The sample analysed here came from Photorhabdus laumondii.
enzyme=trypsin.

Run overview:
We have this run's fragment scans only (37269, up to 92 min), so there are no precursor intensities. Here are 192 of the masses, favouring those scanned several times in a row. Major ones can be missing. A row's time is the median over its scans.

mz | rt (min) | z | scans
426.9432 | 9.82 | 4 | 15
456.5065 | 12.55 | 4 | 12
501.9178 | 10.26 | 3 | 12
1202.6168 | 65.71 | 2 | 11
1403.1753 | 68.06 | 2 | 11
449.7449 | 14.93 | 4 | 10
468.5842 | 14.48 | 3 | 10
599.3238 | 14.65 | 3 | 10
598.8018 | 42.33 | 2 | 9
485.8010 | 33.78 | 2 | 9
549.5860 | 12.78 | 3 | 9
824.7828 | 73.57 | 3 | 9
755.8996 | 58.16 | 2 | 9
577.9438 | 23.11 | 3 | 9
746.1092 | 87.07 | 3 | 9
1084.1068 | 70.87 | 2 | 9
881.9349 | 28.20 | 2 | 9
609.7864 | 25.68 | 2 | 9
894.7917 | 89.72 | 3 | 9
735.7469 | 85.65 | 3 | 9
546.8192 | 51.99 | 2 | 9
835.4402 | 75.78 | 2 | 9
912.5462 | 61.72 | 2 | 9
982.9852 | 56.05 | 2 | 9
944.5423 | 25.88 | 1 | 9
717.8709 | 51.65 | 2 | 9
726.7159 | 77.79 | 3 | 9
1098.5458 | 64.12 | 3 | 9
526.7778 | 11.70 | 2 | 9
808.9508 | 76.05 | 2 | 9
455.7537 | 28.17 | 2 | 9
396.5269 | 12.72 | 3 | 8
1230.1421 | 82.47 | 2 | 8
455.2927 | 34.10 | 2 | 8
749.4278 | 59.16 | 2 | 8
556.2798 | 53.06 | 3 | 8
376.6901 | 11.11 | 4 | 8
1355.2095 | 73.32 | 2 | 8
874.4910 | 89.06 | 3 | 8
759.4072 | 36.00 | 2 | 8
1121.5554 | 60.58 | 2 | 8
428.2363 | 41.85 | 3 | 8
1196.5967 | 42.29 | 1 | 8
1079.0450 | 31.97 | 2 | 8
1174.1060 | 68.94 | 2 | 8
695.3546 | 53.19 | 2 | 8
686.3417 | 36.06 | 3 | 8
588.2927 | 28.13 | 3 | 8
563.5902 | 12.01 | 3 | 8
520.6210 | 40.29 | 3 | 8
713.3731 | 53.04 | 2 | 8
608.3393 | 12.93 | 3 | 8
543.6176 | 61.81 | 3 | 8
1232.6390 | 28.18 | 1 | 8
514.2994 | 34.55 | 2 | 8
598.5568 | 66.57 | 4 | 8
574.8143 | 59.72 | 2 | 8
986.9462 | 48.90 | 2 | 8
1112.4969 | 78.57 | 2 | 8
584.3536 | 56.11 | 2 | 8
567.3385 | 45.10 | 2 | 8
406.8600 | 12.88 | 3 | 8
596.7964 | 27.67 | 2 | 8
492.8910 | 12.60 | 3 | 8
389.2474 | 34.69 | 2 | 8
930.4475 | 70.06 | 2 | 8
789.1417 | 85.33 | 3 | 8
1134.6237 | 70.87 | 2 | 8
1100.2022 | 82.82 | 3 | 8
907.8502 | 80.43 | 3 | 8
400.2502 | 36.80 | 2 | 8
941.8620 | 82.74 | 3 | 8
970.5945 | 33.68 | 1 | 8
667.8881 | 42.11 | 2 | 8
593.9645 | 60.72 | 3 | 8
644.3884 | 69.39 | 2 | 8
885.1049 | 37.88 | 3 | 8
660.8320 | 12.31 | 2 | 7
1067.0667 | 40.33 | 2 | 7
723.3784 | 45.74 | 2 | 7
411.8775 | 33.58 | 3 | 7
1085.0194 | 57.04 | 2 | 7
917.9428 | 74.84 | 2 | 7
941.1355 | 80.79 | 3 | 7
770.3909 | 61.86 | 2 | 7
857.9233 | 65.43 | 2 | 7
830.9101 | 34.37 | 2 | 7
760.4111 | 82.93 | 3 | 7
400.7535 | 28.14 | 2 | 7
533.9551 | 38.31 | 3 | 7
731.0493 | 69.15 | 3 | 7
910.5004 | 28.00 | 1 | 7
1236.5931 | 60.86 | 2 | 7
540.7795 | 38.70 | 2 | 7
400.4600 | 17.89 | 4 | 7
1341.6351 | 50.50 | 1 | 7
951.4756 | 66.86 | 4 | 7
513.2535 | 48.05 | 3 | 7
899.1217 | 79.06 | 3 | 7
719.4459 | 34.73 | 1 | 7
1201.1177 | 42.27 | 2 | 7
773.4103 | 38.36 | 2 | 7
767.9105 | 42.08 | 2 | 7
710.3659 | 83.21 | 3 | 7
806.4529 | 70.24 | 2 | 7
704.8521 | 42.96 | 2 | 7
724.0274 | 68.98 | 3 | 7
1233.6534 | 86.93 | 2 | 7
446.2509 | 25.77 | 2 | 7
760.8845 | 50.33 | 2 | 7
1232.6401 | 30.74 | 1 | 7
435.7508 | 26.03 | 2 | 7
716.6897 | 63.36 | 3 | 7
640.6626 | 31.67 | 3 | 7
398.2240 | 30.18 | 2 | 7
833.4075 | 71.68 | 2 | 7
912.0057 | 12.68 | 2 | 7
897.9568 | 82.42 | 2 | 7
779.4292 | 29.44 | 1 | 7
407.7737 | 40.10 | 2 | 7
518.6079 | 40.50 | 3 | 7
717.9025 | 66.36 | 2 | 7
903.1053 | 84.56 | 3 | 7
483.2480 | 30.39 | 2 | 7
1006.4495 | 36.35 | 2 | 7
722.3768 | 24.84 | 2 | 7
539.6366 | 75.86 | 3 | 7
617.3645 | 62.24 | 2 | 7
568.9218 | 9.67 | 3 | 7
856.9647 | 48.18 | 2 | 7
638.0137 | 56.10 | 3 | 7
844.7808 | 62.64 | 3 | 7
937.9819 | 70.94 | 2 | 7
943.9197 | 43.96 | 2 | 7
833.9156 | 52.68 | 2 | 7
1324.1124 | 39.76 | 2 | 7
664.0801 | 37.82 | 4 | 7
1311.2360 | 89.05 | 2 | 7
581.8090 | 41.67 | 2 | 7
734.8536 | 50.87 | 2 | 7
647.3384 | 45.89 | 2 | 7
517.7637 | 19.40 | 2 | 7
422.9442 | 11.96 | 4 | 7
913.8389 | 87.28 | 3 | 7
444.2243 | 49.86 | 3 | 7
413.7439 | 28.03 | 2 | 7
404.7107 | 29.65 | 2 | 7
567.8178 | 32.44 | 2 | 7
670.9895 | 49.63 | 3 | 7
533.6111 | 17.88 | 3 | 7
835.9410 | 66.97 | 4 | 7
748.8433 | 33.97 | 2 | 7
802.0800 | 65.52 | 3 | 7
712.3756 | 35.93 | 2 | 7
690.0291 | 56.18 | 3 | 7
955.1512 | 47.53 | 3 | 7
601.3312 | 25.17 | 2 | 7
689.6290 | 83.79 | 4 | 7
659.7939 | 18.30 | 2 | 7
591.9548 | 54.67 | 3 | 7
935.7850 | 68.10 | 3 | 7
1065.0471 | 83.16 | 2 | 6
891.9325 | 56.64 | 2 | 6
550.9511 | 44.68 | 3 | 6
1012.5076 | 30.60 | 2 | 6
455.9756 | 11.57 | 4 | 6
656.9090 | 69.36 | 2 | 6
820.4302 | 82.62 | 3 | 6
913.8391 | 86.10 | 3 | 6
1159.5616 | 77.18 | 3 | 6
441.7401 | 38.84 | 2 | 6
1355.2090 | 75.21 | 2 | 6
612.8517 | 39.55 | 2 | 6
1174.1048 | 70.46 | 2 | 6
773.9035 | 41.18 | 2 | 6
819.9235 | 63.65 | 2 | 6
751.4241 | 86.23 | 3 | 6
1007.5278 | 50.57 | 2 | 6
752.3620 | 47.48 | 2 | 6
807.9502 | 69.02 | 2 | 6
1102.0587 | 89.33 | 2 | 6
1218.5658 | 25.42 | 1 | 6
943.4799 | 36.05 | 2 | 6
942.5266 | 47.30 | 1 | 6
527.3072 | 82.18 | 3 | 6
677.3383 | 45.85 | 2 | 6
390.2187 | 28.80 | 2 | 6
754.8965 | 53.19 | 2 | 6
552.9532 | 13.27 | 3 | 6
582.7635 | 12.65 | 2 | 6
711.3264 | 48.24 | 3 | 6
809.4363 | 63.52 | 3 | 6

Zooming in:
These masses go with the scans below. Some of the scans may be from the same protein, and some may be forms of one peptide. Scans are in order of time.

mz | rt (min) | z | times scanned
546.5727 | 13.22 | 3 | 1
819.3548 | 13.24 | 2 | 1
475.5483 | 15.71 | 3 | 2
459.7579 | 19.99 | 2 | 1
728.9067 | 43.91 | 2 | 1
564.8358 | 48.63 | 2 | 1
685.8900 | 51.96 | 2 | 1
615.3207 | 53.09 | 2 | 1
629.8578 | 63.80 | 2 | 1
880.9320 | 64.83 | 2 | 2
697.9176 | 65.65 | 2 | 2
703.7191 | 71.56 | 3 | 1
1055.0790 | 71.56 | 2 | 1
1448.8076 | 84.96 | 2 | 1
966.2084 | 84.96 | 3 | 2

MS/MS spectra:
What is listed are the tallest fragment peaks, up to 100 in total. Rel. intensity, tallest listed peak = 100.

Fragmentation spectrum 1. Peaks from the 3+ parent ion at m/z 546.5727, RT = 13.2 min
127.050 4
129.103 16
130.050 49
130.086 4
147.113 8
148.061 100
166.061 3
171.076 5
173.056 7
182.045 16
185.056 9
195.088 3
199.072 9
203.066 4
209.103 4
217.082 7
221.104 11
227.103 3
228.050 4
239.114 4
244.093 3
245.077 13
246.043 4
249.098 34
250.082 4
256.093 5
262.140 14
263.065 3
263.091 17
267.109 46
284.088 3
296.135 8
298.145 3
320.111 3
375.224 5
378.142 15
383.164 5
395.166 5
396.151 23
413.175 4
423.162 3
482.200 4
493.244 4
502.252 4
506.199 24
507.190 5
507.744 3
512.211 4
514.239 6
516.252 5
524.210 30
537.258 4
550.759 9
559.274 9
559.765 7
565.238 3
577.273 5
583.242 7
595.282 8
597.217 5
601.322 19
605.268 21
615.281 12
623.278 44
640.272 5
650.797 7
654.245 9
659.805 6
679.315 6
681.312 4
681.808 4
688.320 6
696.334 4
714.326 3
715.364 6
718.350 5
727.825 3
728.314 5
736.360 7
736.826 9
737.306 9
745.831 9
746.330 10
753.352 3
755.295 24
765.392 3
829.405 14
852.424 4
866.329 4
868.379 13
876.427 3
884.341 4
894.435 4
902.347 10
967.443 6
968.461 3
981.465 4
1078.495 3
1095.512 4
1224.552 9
Annotation:
148.06  y1
263.09  y2
320.11  y3
902.35  y9
267.11  b2
396.15  b3
524.21  b4
623.28  b5
736.36  b6
894.44  b8
516.25  b9++
559.77  b10++
659.81  b12++
688.32  b13++
745.83  b14++
130.05  y1-H2O
245.08  y2-H2O
884.34  y9-H2O
1224.55  y12-H2O
746.33  y14-NH3++
249.10  b2-H2O
378.14  b3-H2O
506.20  b4-H2O
507.19  b4-NH3
605.27  b5-H2O
718.35  b6-H2O
876.43  b8-H2O
550.76  b10-H2O++
615.28  b11-H2O++
650.80  b12-H2O++
679.32  b13-H2O++
736.83  b14-H2O++
239.11  a2
595.28  a5
173.06  int(GD)
195.09  int(GH)
199.07  int(SE-H2O)
217.08  int(SE)
244.09  int(AGD)
296.14  int(TGH)
383.16  int(TGHS)
395.17  int(HEQ)
Ranked matches:
1. EHEQVITGHSEAGDE (confidence 0.99)
Probably mixed in: DM[Oxidation]NNPEIDK (2+), giving y1 147.11, y2 262.14, b2 263.07, y3 375.22, y5 601.32, y6 715.36, y7 829.41

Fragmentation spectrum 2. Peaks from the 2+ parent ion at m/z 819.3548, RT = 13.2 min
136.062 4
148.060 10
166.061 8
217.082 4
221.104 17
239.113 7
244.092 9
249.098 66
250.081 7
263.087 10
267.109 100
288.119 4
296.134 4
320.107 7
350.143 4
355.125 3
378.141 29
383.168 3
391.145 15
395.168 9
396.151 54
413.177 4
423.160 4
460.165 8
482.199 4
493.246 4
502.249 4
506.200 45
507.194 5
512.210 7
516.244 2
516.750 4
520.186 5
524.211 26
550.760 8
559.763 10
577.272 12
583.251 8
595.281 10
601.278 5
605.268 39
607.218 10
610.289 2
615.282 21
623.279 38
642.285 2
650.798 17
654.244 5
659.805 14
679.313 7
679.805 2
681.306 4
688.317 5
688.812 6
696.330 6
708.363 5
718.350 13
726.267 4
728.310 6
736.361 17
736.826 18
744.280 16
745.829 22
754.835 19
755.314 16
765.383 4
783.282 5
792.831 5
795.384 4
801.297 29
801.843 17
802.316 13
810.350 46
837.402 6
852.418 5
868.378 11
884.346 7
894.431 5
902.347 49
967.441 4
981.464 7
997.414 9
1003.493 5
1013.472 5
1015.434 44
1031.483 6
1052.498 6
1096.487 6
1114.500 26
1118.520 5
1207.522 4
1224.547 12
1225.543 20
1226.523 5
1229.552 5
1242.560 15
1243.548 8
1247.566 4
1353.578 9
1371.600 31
Same neutral mass as scan 1, in a different charge state and at about the same time. Shared peaks include that scan's b10++, b12++, b13++, b14++, y1, y2, y3 and y9.
Annotation:
148.06  y1
263.09  y2
320.11  y3
391.15  y4
520.19  y5
607.22  y6
744.28  y7
801.30  y8
902.35  y9
1015.43  y10
1114.50  y11
1242.56  y12
1371.60  y13
754.84  y14++
267.11  b2
396.15  b3
524.21  b4
623.28  b5
736.36  b6
837.40  b7
894.43  b8
1031.48  b9
516.24  b9++
1118.52  b10
559.76  b10++
1247.57  b11
659.81  b12++
688.32  b13++
745.83  b14++
726.27  y7-H2O
783.28  y8-H2O
884.35  y9-H2O
997.41  y10-H2O
1096.49  y11-H2O
1224.55  y12-H2O
1225.54  y12-NH3
249.10  b2-H2O
378.14  b3-H2O
506.20  b4-H2O
605.27  b5-H2O
718.35  b6-H2O
1013.47  b9-H2O
550.76  b10-H2O++
1229.55  b11-H2O
615.28  b11-H2O++
650.80  b12-H2O++
679.31  b13-H2O++
679.81  b13-NH3++
736.83  b14-H2O++
239.11  a2
595.28  a5
708.36  a6
1003.49  a9
810.35  parent-H2O++
217.08  int(SE)
244.09  int(AGD)
288.12  int(SEA)
296.13  int(TGH)
383.17  int(TGHS)
395.17  int(HEQ)
688.81  b13++ iso1
1243.55  y12 iso1
Ranked matches:
1. EHEQVITGHSEAGDE (confidence 0.99)

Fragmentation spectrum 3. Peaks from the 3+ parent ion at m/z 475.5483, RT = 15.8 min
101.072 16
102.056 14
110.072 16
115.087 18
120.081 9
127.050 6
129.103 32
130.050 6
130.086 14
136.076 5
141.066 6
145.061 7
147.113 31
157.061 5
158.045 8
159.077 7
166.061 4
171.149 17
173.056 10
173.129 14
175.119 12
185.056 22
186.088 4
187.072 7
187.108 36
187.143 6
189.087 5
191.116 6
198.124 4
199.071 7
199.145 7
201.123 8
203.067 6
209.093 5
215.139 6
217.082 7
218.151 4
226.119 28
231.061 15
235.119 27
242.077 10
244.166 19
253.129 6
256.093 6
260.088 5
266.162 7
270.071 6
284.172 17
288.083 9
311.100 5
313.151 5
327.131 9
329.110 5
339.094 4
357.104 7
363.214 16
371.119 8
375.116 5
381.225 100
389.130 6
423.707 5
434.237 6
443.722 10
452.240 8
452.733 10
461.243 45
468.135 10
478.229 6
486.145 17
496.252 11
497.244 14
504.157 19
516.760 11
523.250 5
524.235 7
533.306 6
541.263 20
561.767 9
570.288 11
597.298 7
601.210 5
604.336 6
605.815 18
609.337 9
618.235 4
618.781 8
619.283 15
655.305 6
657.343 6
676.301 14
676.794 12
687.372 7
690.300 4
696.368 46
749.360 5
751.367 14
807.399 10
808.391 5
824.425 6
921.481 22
Annotation: no ion series assigned
Ranked matches: none found

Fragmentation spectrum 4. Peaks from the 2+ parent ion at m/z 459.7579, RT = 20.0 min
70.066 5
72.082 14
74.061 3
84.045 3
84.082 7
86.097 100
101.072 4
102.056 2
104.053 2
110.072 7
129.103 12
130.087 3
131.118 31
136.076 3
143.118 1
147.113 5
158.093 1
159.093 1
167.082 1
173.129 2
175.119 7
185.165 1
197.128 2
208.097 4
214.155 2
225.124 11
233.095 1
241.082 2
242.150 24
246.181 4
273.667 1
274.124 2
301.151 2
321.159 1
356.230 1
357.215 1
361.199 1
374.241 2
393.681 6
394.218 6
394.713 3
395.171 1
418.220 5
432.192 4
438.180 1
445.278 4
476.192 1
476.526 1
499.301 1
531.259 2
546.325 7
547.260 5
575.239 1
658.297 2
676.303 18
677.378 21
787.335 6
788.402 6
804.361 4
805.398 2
Annotation:
147.11  y1
246.18  y2
374.24  y3
445.28  y4
546.33  y5
273.67  y5++
242.15  b2
129.10  y1-H2O
130.09  y1-NH3
356.23  y3-H2O
357.22  y3-NH3
788.40  y7-NH3
225.12  b2-NH3
214.16  a2
233.10  int(MT)
301.15  int(TAQ)
432.19  int(QMTA)
72.08  Imm-V
74.06  Imm-T
84.05  Imm-Q-NH3
84.08  Imm-K-NH3
86.10  Imm-L/I
101.07  Imm-Q
104.05  Imm-M
Ranked matches:
1. LQMTAQVK (confidence 0.99)
Probably mixed in: LQEEGWR (2+), giving y1 175.12, y2 361.20, y3 418.22, y4 547.26, y5 676.30, y6 804.36

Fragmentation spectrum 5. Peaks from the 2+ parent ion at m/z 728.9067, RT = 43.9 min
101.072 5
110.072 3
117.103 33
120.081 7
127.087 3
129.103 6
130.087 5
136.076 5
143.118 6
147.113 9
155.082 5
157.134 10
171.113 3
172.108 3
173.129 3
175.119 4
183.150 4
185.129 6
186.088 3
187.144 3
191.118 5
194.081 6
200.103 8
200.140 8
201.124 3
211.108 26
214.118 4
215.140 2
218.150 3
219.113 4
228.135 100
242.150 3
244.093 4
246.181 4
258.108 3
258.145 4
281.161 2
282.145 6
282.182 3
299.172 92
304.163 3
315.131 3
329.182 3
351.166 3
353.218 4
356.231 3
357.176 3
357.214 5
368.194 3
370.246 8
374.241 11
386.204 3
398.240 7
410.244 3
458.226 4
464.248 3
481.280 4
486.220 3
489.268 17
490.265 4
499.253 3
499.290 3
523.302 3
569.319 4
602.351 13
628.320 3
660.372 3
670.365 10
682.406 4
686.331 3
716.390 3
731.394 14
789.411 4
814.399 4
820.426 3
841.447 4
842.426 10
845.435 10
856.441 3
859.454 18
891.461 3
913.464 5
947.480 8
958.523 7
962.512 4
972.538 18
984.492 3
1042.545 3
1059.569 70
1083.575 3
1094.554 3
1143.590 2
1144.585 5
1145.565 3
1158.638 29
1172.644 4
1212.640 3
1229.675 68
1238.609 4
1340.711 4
Annotation:
147.11  y1
246.18  y2
374.24  y3
489.27  y4
602.35  y5
731.39  y6
859.45  y7
972.54  y8
1059.57  y9
1158.64  y10
1229.68  y11
228.14  b2
299.17  b3
398.24  b4
1083.58  b10
129.10  y1-H2O
130.09  y1-NH3
356.23  y3-H2O
357.21  y3-NH3
841.45  y7-H2O
842.43  y7-NH3
1042.55  y9-NH3
1212.64  y11-NH3
1340.71  y12-NH3
670.37  y12-H2O++
211.11  b2-NH3
281.16  b3-H2O
282.15  b3-NH3
200.14  a2
370.25  a4
143.12  int(AV-CO)
171.11  int(AV)
172.11  int(QA-CO)
173.13  int(SL-CO)
200.10  int(QA)
201.12  int(SL)
242.15  int(LQ)
244.09  int(DQ)
258.11  int(QE)
258.15  int(AVS)
329.18  int(SLQ)
357.18  int(LDQ)
386.20  int(QAVS)
458.23  int(SLQE)
486.22  int(QELD)
101.07  Imm-Q
490.27  y4 iso1
Ranked matches:
1. VQAVSLQELDQVK (confidence 0.99)

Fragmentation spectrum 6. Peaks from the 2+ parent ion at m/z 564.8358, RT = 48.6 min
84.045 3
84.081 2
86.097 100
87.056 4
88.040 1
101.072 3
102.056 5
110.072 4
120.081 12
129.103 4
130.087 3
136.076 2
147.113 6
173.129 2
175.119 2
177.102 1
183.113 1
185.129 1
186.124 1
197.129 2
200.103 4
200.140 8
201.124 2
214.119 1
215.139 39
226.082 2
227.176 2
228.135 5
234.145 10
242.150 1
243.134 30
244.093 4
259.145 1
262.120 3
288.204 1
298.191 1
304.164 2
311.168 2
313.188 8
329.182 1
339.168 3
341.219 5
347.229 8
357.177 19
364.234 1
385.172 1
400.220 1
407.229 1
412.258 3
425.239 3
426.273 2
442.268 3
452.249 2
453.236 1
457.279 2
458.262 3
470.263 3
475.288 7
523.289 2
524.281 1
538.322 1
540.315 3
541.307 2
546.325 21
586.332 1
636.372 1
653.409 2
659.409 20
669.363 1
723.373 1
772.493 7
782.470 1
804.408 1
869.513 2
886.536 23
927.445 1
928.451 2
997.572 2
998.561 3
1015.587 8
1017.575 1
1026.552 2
Annotation:
147.11  y1
234.15  y2
347.23  y3
475.29  y4
546.33  y5
659.41  y6
772.49  y7
886.54  y8
1015.59  y9
243.13  b2
357.18  b3
470.26  b4
129.10  y1-H2O
130.09  y1-NH3
457.28  y4-H2O
458.26  y4-NH3
869.51  y8-NH3
997.57  y9-H2O
998.56  y9-NH3
339.17  b3-H2O
452.25  b4-H2O
453.24  b4-NH3
636.37  b6-H2O
215.14  a2
329.18  a3
442.27  a4
173.13  int(IS-CO)
183.11  int(IS-H2O)
185.13  int(LA)
200.10  int(AQ)
200.14  int(NL-CO)
201.12  int(IS)
226.08  int(EN-H2O)
227.18  int(LL)
228.14  int(NL)
242.15  int(QI)
244.09  int(EN)
313.19  int(LAQ)
341.22  int(NLL)
400.22  int(AQIS)
412.26  int(NLLA)
426.27  int(LLAQ)
84.05  Imm-E-H2O
84.08  Imm-K-NH3
86.10  Imm-L/I
87.06  Imm-N
101.07  Imm-Q
102.06  Imm-E
Ranked matches:
1. IENLLAQISK (confidence 0.99)

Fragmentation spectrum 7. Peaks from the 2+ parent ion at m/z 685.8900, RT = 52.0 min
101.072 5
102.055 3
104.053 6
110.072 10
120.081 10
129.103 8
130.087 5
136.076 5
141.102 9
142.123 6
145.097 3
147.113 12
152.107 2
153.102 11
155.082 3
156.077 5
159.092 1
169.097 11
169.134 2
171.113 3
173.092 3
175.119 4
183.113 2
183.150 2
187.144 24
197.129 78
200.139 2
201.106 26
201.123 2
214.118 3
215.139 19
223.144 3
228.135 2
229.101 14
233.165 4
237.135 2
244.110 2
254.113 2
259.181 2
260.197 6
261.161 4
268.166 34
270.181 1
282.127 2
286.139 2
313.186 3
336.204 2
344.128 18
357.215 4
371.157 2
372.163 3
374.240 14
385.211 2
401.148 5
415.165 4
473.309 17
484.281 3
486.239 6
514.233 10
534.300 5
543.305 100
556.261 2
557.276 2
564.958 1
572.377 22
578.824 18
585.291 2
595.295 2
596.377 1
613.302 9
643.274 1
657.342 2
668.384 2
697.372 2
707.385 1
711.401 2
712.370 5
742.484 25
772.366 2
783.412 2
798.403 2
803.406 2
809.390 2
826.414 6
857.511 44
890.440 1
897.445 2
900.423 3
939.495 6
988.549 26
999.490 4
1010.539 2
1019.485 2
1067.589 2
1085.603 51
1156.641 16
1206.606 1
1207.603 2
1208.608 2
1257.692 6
Annotation:
147.11  y1
260.20  y2
374.24  y3
473.31  y4
572.38  y5
742.48  y7
857.51  y8
988.55  y9
1085.60  y10
543.31  y10++
1156.64  y11
578.82  y11++
1257.69  y12
215.14  b2
129.10  y1-H2O
130.09  y1-NH3
357.22  y3-NH3
1067.59  y10-H2O
534.30  y10-H2O++
197.13  b2-H2O
268.17  b3-H2O
187.14  a2
141.10  int(AP-CO)
145.10  int(TA-CO)
155.08  int(TA-H2O)
169.10  int(AP)
171.11  int(GI)
173.09  int(TA)
200.14  int(NI-CO)
201.11  int(PM-CO)
214.12  int(VN)
228.14  int(NI)
229.10  int(PM)
270.18  int(GIV)
286.14  int(DGI)
313.19  int(VVN)
344.13  int(PMD)
385.21  int(DGIV)
401.15  int(PMDG)
415.17  int(APMD)
514.23  int(PMDGI)
613.30  int(PMDGIV)
104.05  Imm-M
Ranked matches:
1. ITAPMDGIVVNIK (confidence 0.99)

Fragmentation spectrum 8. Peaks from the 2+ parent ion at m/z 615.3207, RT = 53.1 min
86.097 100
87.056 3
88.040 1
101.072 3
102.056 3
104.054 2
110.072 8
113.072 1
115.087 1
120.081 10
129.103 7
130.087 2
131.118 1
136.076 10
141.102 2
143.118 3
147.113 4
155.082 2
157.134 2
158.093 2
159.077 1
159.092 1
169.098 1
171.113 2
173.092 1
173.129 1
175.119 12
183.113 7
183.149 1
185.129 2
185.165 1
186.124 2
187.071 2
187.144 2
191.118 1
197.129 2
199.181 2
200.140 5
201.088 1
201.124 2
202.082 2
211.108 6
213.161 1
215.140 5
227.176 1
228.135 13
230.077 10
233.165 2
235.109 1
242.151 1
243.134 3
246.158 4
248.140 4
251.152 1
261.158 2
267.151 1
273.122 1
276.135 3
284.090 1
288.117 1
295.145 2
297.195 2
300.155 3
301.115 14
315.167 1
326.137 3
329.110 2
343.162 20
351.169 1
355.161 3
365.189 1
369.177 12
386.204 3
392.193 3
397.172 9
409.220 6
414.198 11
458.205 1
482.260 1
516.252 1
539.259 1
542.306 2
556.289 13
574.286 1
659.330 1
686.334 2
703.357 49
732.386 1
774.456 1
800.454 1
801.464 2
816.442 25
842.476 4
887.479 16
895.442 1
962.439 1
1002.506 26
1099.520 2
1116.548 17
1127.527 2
Annotation:
175.12  y1
246.16  y2
409.22  y3
556.29  y4
703.36  y5
816.44  y6
887.48  y7
1002.51  y8
1116.55  y9
228.14  b2
343.16  b3
414.20  b4
158.09  y1-NH3
392.19  y3-NH3
539.26  y4-NH3
686.33  y5-NH3
1099.52  y9-NH3
211.11  b2-NH3
326.14  b3-NH3
397.17  b4-NH3
200.14  a2
315.17  a3
386.20  a4
157.13  int(AI-CO)
159.08  int(DA-CO)
185.13  int(AI)
187.07  int(DA)
202.08  int(ND-CO)
230.08  int(ND)
233.17  int(IF-CO)
235.11  int(YA)
261.16  int(IF)
267.15  int(FF-CO)
295.15  int(FF)
300.16  int(DAI)
301.12  int(NDA)
458.21  int(FFY)
86.10  Imm-L/I
87.06  Imm-N
88.04  Imm-D
120.08  Imm-F
136.08  Imm-Y
Ranked matches:
1. INDAIFFYAR (confidence 0.99)

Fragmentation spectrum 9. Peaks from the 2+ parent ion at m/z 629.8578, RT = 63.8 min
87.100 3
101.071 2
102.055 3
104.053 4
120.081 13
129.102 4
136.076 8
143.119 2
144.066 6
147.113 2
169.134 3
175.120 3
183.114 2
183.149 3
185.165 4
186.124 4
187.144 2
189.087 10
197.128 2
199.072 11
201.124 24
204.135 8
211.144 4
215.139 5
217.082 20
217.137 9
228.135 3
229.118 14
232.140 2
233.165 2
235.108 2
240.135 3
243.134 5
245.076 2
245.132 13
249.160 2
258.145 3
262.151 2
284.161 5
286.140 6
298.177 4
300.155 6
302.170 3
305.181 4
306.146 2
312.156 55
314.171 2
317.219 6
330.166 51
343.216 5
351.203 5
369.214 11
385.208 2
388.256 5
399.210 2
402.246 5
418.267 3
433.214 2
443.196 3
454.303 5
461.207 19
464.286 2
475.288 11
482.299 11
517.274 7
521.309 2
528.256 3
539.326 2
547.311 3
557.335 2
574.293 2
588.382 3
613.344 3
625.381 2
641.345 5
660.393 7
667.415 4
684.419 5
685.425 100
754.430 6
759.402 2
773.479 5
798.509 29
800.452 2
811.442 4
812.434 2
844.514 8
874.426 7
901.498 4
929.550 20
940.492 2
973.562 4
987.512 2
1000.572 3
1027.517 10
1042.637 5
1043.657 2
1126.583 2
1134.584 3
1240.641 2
Annotation:
147.11  y1
204.14  y2
317.22  y3
388.26  y4
475.29  y5
685.43  y7
343.22  y7++
798.51  y8
929.55  y9
1042.64  y10
217.08  b2
330.17  b3
461.21  b4
574.29  b5
129.10  y1-H2O
186.12  y2-H2O
667.42  y7-H2O
199.07  b2-H2O
312.16  b3-H2O
443.20  b4-H2O
189.09  a2
302.17  a3
433.21  a4
183.11  int(LS-H2O)
183.15  int(IP-CO)
187.14  int(TL-CO)
197.13  int(TL-H2O)
201.12  int(LS)
211.14  int(IP)
215.14  int(TL)
217.14  int(LM-CO)
245.13  int(LM)
298.18  int(PLS)
369.21  int(PLSA)
482.30  int(PLSAL)
539.33  int(PLSALG)
104.05  Imm-M
1043.66  y10 iso1
Ranked matches:
1. DTLMIPLSALGK (confidence 0.99)
Probably mixed in: DLAAYLNVSEGELLHSR (3+), giving y1 175.12, b2 229.12, y2 262.15, b3 300.16, y3 399.21, y5 625.38, y6 754.43, y7 811.44, y8 940.49, y9 1027.52, y10 1126.58, y11 1240.64

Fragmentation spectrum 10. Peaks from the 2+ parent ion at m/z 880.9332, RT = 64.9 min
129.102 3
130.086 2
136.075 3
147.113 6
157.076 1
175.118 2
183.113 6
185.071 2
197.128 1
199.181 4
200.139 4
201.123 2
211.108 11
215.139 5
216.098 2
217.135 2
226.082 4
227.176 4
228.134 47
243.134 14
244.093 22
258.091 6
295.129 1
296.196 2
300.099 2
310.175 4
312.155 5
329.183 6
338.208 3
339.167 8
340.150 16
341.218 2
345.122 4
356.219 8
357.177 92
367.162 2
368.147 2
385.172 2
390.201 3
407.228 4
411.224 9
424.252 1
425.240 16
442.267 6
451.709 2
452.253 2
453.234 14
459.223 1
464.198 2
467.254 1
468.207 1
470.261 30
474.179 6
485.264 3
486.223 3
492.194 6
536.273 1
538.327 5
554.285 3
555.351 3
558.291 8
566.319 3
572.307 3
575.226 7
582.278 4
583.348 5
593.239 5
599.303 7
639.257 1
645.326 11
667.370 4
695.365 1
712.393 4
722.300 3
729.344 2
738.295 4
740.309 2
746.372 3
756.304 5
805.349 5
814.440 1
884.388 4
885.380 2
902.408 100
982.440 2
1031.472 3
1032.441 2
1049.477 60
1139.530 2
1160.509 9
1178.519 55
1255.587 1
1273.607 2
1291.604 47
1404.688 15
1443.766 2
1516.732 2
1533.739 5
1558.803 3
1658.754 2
Annotation:
147.11  y1
310.18  y2
411.22  y3
558.29  y4
645.33  y5
805.35  y6
902.41  y7
451.71  y7++
1049.48  y8
1178.52  y9
1291.60  y10
1404.69  y11
1533.74  y12
228.13  b2
357.18  b3
470.26  b4
583.35  b5
712.39  b6
129.10  y1-H2O
130.09  y1-NH3
885.38  y7-NH3
1031.47  y8-H2O
1032.44  y8-NH3
1160.51  y9-H2O
211.11  b2-NH3
339.17  b3-H2O
340.15  b3-NH3
452.25  b4-H2O
453.23  b4-NH3
566.32  b5-NH3
695.37  b6-NH3
200.14  a2
329.18  a3
442.27  a4
555.35  a5
199.18  int(LL-CO)
215.14  int(EL-CO)
216.10  int(NE-CO)
226.08  int(NE-H2O)
227.18  int(LL)
243.13  int(EL)
244.09  int(NE)
258.09  int(PC[Carbamidomethyl])
338.21  int(ELL-H2O)
345.12  int(PC[Carbamidomethyl]S)
356.22  int(ELL)
390.20  int(LEF)
485.26  int(ELLE)
492.19  int(FPC[Carbamidomethyl]S)
593.24  int(PC[Carbamidomethyl]SFT)
756.30  int(PC[Carbamidomethyl]SFTY)
136.08  Imm-Y
Ranked matches:
1. LNELLEFPC[Carbamidomethyl]SFTYK (confidence 0.99)

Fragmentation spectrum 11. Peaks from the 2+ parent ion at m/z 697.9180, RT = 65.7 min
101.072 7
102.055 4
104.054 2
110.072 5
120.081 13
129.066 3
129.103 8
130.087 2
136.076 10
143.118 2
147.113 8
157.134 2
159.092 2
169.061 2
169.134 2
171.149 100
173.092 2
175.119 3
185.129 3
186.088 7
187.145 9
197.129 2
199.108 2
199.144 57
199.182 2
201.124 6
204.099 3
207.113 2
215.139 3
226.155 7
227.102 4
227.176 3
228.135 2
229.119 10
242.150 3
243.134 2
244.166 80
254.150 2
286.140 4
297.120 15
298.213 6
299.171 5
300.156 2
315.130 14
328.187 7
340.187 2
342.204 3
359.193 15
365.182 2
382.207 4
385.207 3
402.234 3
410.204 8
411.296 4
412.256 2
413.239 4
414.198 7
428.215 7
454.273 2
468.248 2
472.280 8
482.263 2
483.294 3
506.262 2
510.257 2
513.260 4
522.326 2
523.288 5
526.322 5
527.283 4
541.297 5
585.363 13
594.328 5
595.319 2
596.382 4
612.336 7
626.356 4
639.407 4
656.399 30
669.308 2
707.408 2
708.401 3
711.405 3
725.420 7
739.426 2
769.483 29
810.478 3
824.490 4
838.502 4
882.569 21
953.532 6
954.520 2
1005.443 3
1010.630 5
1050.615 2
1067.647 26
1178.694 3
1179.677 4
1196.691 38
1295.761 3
Annotation:
147.11  y1
244.17  y2
359.19  y3
472.28  y4
585.36  y5
656.40  y6
769.48  y7
882.57  y8
1010.63  y9
1067.65  y10
1196.69  y11
1295.76  y12
199.14  b2
328.19  b3
385.21  b4
626.36  b6
810.48  b8
129.10  y1-H2O
130.09  y1-NH3
226.16  y2-H2O
454.27  y4-H2O
1050.62  y10-NH3
171.15  a2
157.13  int(LA-CO)
185.13  int(LA)
186.09  int(GQ)
199.18  int(LL-CO)
201.12  int(VE-CO)
227.18  int(LL)
229.12  int(VE)
242.15  int(QL)
286.14  int(VEG)
297.12  int(EGQ-H2O)
298.21  int(LLA)
299.17  int(GQL)
315.13  int(EGQ)
342.20  int(LID)
411.30  int(LLAL)
412.26  int(GQLL)
413.24  int(ALID)
414.20  int(VEGQ)
428.22  int(EGQL)
101.07  Imm-Q
102.06  Imm-E
Ranked matches:
1. VVEGQLLALIDPK (confidence 0.99)

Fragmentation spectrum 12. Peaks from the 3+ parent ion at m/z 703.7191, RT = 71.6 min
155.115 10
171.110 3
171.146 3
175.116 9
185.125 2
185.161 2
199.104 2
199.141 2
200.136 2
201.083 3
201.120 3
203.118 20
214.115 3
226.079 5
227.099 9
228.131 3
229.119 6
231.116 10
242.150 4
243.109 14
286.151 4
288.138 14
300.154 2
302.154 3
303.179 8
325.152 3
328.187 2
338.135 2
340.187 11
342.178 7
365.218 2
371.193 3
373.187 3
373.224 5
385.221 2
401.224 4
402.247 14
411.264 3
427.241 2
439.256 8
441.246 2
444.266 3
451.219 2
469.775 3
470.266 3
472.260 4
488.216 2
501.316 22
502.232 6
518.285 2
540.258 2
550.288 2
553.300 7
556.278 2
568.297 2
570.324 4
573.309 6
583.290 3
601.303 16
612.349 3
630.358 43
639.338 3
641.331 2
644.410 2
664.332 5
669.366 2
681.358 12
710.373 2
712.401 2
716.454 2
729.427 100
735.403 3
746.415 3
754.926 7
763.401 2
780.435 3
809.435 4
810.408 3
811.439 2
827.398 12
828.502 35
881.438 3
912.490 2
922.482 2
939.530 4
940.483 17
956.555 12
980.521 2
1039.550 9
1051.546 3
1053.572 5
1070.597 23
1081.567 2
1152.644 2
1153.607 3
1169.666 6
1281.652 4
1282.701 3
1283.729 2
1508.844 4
Annotation:
303.18  y2
402.25  y3
501.32  y4
630.36  y5
729.43  y6
365.22  y6++
828.50  y7
956.56  y8
1070.60  y9
1169.67  y10
1508.84  y13
754.93  y13++
231.12  b2
288.14  b3
401.22  b4
472.26  b5
601.30  b6
827.40  b8
940.48  b9
1039.55  b10
1281.65  b12
286.15  y2-NH3
385.22  y3-NH3
612.35  y5-H2O
712.40  y6-NH3
939.53  y8-NH3
469.78  y8-H2O++
470.27  y8-NH3++
1053.57  y9-NH3
1152.64  y10-NH3
746.42  y13-NH3++
583.29  b6-H2O
373.22  a4
444.27  a5
573.31  a6
912.49  a9
171.11  int(GL)
171.15  int(VV-CO)
185.13  int(LA)
199.10  int(EP-CO)
199.14  int(VV)
200.14  int(QV-CO)
201.08  int(AE)
201.12  int(VE-CO)
214.12  int(VN)
227.10  int(EP)
228.13  int(QV)
229.12  int(VE)
242.15  int(GLA)
243.11  int(NQ)
302.15  int(MGL)
328.19  int(VVE)
340.19  int(PEL)
342.18  int(VNQ)
371.19  int(GLAE)
373.19  int(MGLA)
439.26  int(PELV)
441.25  int(VNQV)
553.30  int(PELVN)
681.36  int(PELVNQ)
Ranked matches:
1. VMGLAEPELVNQVVEVVQR (confidence 0.99)

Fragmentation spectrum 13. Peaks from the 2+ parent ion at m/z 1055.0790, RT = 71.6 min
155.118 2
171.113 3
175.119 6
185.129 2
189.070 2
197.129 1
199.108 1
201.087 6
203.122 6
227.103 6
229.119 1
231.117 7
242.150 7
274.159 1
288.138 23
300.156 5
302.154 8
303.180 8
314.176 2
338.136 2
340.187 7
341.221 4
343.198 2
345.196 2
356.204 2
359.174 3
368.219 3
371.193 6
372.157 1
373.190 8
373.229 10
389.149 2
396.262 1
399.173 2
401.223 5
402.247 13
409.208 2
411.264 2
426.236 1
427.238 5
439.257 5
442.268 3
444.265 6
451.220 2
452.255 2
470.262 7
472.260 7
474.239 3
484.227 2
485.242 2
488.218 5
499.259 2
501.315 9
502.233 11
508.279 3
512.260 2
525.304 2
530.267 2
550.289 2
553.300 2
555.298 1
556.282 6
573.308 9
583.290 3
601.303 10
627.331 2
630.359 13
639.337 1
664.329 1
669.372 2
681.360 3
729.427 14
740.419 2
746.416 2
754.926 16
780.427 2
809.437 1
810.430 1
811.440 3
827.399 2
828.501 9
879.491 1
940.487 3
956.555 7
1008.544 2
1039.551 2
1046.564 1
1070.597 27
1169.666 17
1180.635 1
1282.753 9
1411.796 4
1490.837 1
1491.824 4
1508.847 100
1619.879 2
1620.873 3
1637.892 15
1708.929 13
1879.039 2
Same neutral mass as scan 12, at another charge and at about the same time. Recurring here: scan 12's y5, y6, y7, y8, y9, y10, y13 and y13++.
Annotation:
175.12  y1
303.18  y2
402.25  y3
501.32  y4
630.36  y5
729.43  y6
828.50  y7
956.56  y8
1070.60  y9
1169.67  y10
1282.75  y11
1411.80  y12
1508.85  y13
754.93  y13++
1637.89  y14
1708.93  y15
1879.04  y17
231.12  b2
288.14  b3
401.22  b4
472.26  b5
601.30  b6
827.40  b8
940.49  b9
1039.55  b10
1490.84  y13-H2O
1491.82  y13-NH3
746.42  y13-NH3++
1619.88  y14-H2O
1620.87  y14-NH3
583.29  b6-H2O
203.12  a2
373.23  a4
444.27  a5
573.31  a6
1046.56  parent-NH3++
171.11  int(GL)
185.13  int(LA)
189.07  int(MG)
199.11  int(EP-CO)
201.09  int(AE)
227.10  int(EP)
229.12  int(VE)
242.15  int(GLA)
302.15  int(MGL)
314.18  int(LAE)
340.19  int(PEL)
371.19  int(GLAE)
373.19  int(MGLA)
439.26  int(PELV)
553.30  int(PELVN)
681.36  int(PELVNQ)
Ranked matches:
1. VMGLAEPELVNQVVEVVQR (confidence 0.90)

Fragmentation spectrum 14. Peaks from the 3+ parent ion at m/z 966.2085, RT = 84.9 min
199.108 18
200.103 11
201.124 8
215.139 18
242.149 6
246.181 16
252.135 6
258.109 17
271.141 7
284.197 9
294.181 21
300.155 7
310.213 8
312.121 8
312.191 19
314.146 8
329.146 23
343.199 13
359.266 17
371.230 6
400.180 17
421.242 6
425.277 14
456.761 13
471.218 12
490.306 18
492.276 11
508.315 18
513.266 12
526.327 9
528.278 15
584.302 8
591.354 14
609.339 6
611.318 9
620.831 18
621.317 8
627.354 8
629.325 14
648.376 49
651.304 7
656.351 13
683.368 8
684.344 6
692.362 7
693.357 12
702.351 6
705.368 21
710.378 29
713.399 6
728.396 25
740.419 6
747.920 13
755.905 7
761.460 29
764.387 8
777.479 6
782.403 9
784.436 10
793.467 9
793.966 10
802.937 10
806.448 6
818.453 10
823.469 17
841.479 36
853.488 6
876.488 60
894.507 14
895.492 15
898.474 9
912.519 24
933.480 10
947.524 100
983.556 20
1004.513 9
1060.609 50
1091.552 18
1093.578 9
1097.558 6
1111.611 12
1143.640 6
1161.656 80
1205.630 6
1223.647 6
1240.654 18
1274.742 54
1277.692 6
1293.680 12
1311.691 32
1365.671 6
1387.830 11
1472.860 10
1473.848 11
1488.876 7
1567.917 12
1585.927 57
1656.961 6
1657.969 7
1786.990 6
Annotation:
246.18  y2
359.27  y3
490.31  y4
591.35  y5
648.38  y6
761.46  y7
876.49  y8
947.52  y9
1060.61  y10
1161.66  y11
1274.74  y12
1387.83  y13
1488.88  y14
1585.93  y15
793.47  y15++
1656.96  y16
215.14  b2
343.20  b3
528.28  b5
629.33  b6
728.40  b7
841.48  b8
912.52  b9
983.56  b10
1111.61  b11
1240.65  b12
1311.69  b13
1143.64  y11-H2O
1567.92  y15-H2O
611.32  b6-H2O
710.38  b7-H2O
823.47  b8-H2O
894.51  b9-H2O
895.49  b9-NH3
1293.68  b13-H2O
199.11  int(PT)
200.10  int(AQ)
201.12  int(TV)
242.15  int(LQ)
258.11  int(QE)
271.14  int(AAQ)
284.20  int(VIA)
294.18  int(PTI-H2O)
300.16  int(LAD)
312.19  int(PTI)
314.15  int(QGQ)
329.15  int(AQE)
400.18  int(AAQE)
425.28  int(PTIL)
526.33  int(PTILT)
793.97  y15++ iso1
1657.97  y16 iso1
Ranked matches:
1. TLQGQTVIAAQEAPTILTLADLGTMLVK (confidence 0.99)

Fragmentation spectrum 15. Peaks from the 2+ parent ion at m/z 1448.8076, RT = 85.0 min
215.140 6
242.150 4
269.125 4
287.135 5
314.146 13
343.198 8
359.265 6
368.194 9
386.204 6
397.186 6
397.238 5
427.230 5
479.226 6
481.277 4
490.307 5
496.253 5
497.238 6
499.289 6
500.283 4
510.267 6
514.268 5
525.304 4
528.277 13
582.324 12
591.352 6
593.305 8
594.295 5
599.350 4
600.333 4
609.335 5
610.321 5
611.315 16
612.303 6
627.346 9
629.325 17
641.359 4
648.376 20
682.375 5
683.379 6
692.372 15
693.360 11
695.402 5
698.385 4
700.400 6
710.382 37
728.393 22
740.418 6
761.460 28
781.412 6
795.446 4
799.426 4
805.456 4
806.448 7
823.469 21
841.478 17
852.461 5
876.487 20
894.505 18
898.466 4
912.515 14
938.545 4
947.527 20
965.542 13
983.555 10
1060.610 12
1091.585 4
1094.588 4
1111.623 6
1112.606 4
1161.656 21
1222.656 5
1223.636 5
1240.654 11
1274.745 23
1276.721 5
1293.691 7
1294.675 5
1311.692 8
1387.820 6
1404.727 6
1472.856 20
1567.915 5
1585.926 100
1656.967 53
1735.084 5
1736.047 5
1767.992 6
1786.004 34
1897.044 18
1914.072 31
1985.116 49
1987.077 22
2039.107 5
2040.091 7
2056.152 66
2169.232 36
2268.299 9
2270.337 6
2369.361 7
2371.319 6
The same neutral mass as scan 14, in a different charge state and at about the same time. Shared peaks include scan 14's y8, y9, y10, y11, y12, y13, y15 and y16.
Annotation:
359.27  y3
490.31  y4
591.35  y5
648.38  y6
761.46  y7
876.49  y8
947.53  y9
1060.61  y10
1161.66  y11
1274.75  y12
1387.82  y13
1585.93  y15
1656.97  y16
1786.00  y17
1914.07  y18
1985.12  y19
2056.15  y20
2169.23  y21
2268.30  y22
2369.36  y23
215.14  b2
343.20  b3
528.28  b5
629.33  b6
728.39  b7
841.48  b8
912.52  b9
983.56  b10
1111.62  b11
1240.65  b12
1311.69  b13
1567.92  y15-H2O
1767.99  y17-H2O
1897.04  y18-NH3
2039.11  y20-NH3
510.27  b5-H2O
611.32  b6-H2O
612.30  b6-NH3
710.38  b7-H2O
823.47  b8-H2O
894.51  b9-H2O
965.54  b10-H2O
1094.59  b11-NH3
1222.66  b12-H2O
1223.64  b12-NH3
1293.69  b13-H2O
1294.68  b13-NH3
500.28  a5
700.40  a7
242.15  int(LQ)
269.13  int(GQT-H2O)
287.14  int(GQT)
314.15  int(QGQ)
386.20  int(GQTV)
427.23  int(LQGQ)
2040.09  y20-NH3 iso1
Ranked matches:
1. TLQGQTVIAAQEAPTILTLADLGTMLVK (confidence 0.99)

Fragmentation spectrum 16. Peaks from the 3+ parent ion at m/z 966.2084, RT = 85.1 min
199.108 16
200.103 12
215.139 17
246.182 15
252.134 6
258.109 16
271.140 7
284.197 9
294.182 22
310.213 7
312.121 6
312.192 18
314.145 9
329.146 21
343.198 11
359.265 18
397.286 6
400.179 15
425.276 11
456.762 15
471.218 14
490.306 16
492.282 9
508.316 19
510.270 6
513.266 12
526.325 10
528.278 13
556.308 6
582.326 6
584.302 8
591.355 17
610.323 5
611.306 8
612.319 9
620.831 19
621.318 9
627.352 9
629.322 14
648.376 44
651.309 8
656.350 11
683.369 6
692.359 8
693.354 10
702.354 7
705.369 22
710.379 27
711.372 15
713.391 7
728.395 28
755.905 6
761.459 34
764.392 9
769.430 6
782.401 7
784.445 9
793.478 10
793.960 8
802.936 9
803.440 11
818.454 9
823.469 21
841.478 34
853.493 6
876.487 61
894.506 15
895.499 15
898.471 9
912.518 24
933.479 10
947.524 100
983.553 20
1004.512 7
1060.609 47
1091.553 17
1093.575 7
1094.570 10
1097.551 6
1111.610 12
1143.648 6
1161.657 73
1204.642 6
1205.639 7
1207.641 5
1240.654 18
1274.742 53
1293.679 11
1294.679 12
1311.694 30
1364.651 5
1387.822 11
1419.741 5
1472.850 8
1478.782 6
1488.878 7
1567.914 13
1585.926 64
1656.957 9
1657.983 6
The same precursor as scan 14 and at about the same time. Shared peaks include that scan's y9, y10, y11, y12, y13, y14, y15 and y16.
Annotation:
246.18  y2
359.27  y3
490.31  y4
591.36  y5
648.38  y6
761.46  y7
876.49  y8
947.52  y9
1060.61  y10
1161.66  y11
1274.74  y12
1387.82  y13
1488.88  y14
1585.93  y15
1656.96  y16
215.14  b2
343.20  b3
528.28  b5
629.32  b6
728.40  b7
841.48  b8
912.52  b9
983.55  b10
1111.61  b11
1240.65  b12
1311.69  b13
1143.65  y11-H2O
1567.91  y15-H2O
510.27  b5-H2O
710.38  b7-H2O
711.37  b7-NH3
823.47  b8-H2O
894.51  b9-H2O
1293.68  b13-H2O
199.11  int(PT)
200.10  int(AQ)
258.11  int(QE)
271.14  int(AAQ)
284.20  int(VIA)
294.18  int(PTI-H2O)
312.19  int(PTI)
314.15  int(QGQ)
329.15  int(AQE)
400.18  int(AAQE)
425.28  int(PTIL)
526.33  int(PTILT)
895.50  b9-H2O iso1
1294.68  b13-H2O iso1
1657.98  y16 iso1
Ranked matches:
1. TLQGQTVIAAQEAPTILTLADLGTMLVK (confidence 0.99)

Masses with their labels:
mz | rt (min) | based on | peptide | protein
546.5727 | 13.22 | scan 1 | EHEQVITGHSEAGDE | macA
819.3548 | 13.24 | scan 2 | EHEQVITGHSEAGDE | macA
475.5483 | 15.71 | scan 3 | unknown | -
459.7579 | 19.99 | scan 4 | LQMTAQVK | macA
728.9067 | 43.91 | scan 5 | VQAVSLQELDQVK | macA
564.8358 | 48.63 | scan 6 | IENLLAQISK | macA
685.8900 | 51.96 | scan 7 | ITAPMDGIVVNIK | macA
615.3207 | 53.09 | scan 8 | INDAIFFYAR | macA
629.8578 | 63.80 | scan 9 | DTLMIPLSALGK | macA
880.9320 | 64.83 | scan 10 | LNELLEFPC[Carbamidomethyl]SFTYK | plu1293
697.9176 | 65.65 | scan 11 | VVEGQLLALIDPK | macA
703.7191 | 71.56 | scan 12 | VMGLAEPELVNQVVEVVQR | plu1293
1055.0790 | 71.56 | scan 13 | VMGLAEPELVNQVVEVVQR | plu1293
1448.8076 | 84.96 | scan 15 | TLQGQTVIAAQEAPTILTLADLGTMLVK | macA
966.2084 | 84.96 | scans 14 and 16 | TLQGQTVIAAQEAPTILTLADLGTMLVK | macA

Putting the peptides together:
- Scans 1, 2, 4, 5, 6, 7, 8, 9, 11, 14, 15 and 16: 9 peptides of Macrolide transporter subunit MacA (macA, A0A6L9JID5). These scans cover residues 83-95, 138-150, 160-169, 186-226, 269-278, 290-297, 305-316 and 356-370 of its 370 residues.
- Scans 10, 12 and 13: 2 peptides of UPF0250 protein plu1293 (plu1293, Q7N765). These scans cover residues 5-37 of its 87 residues.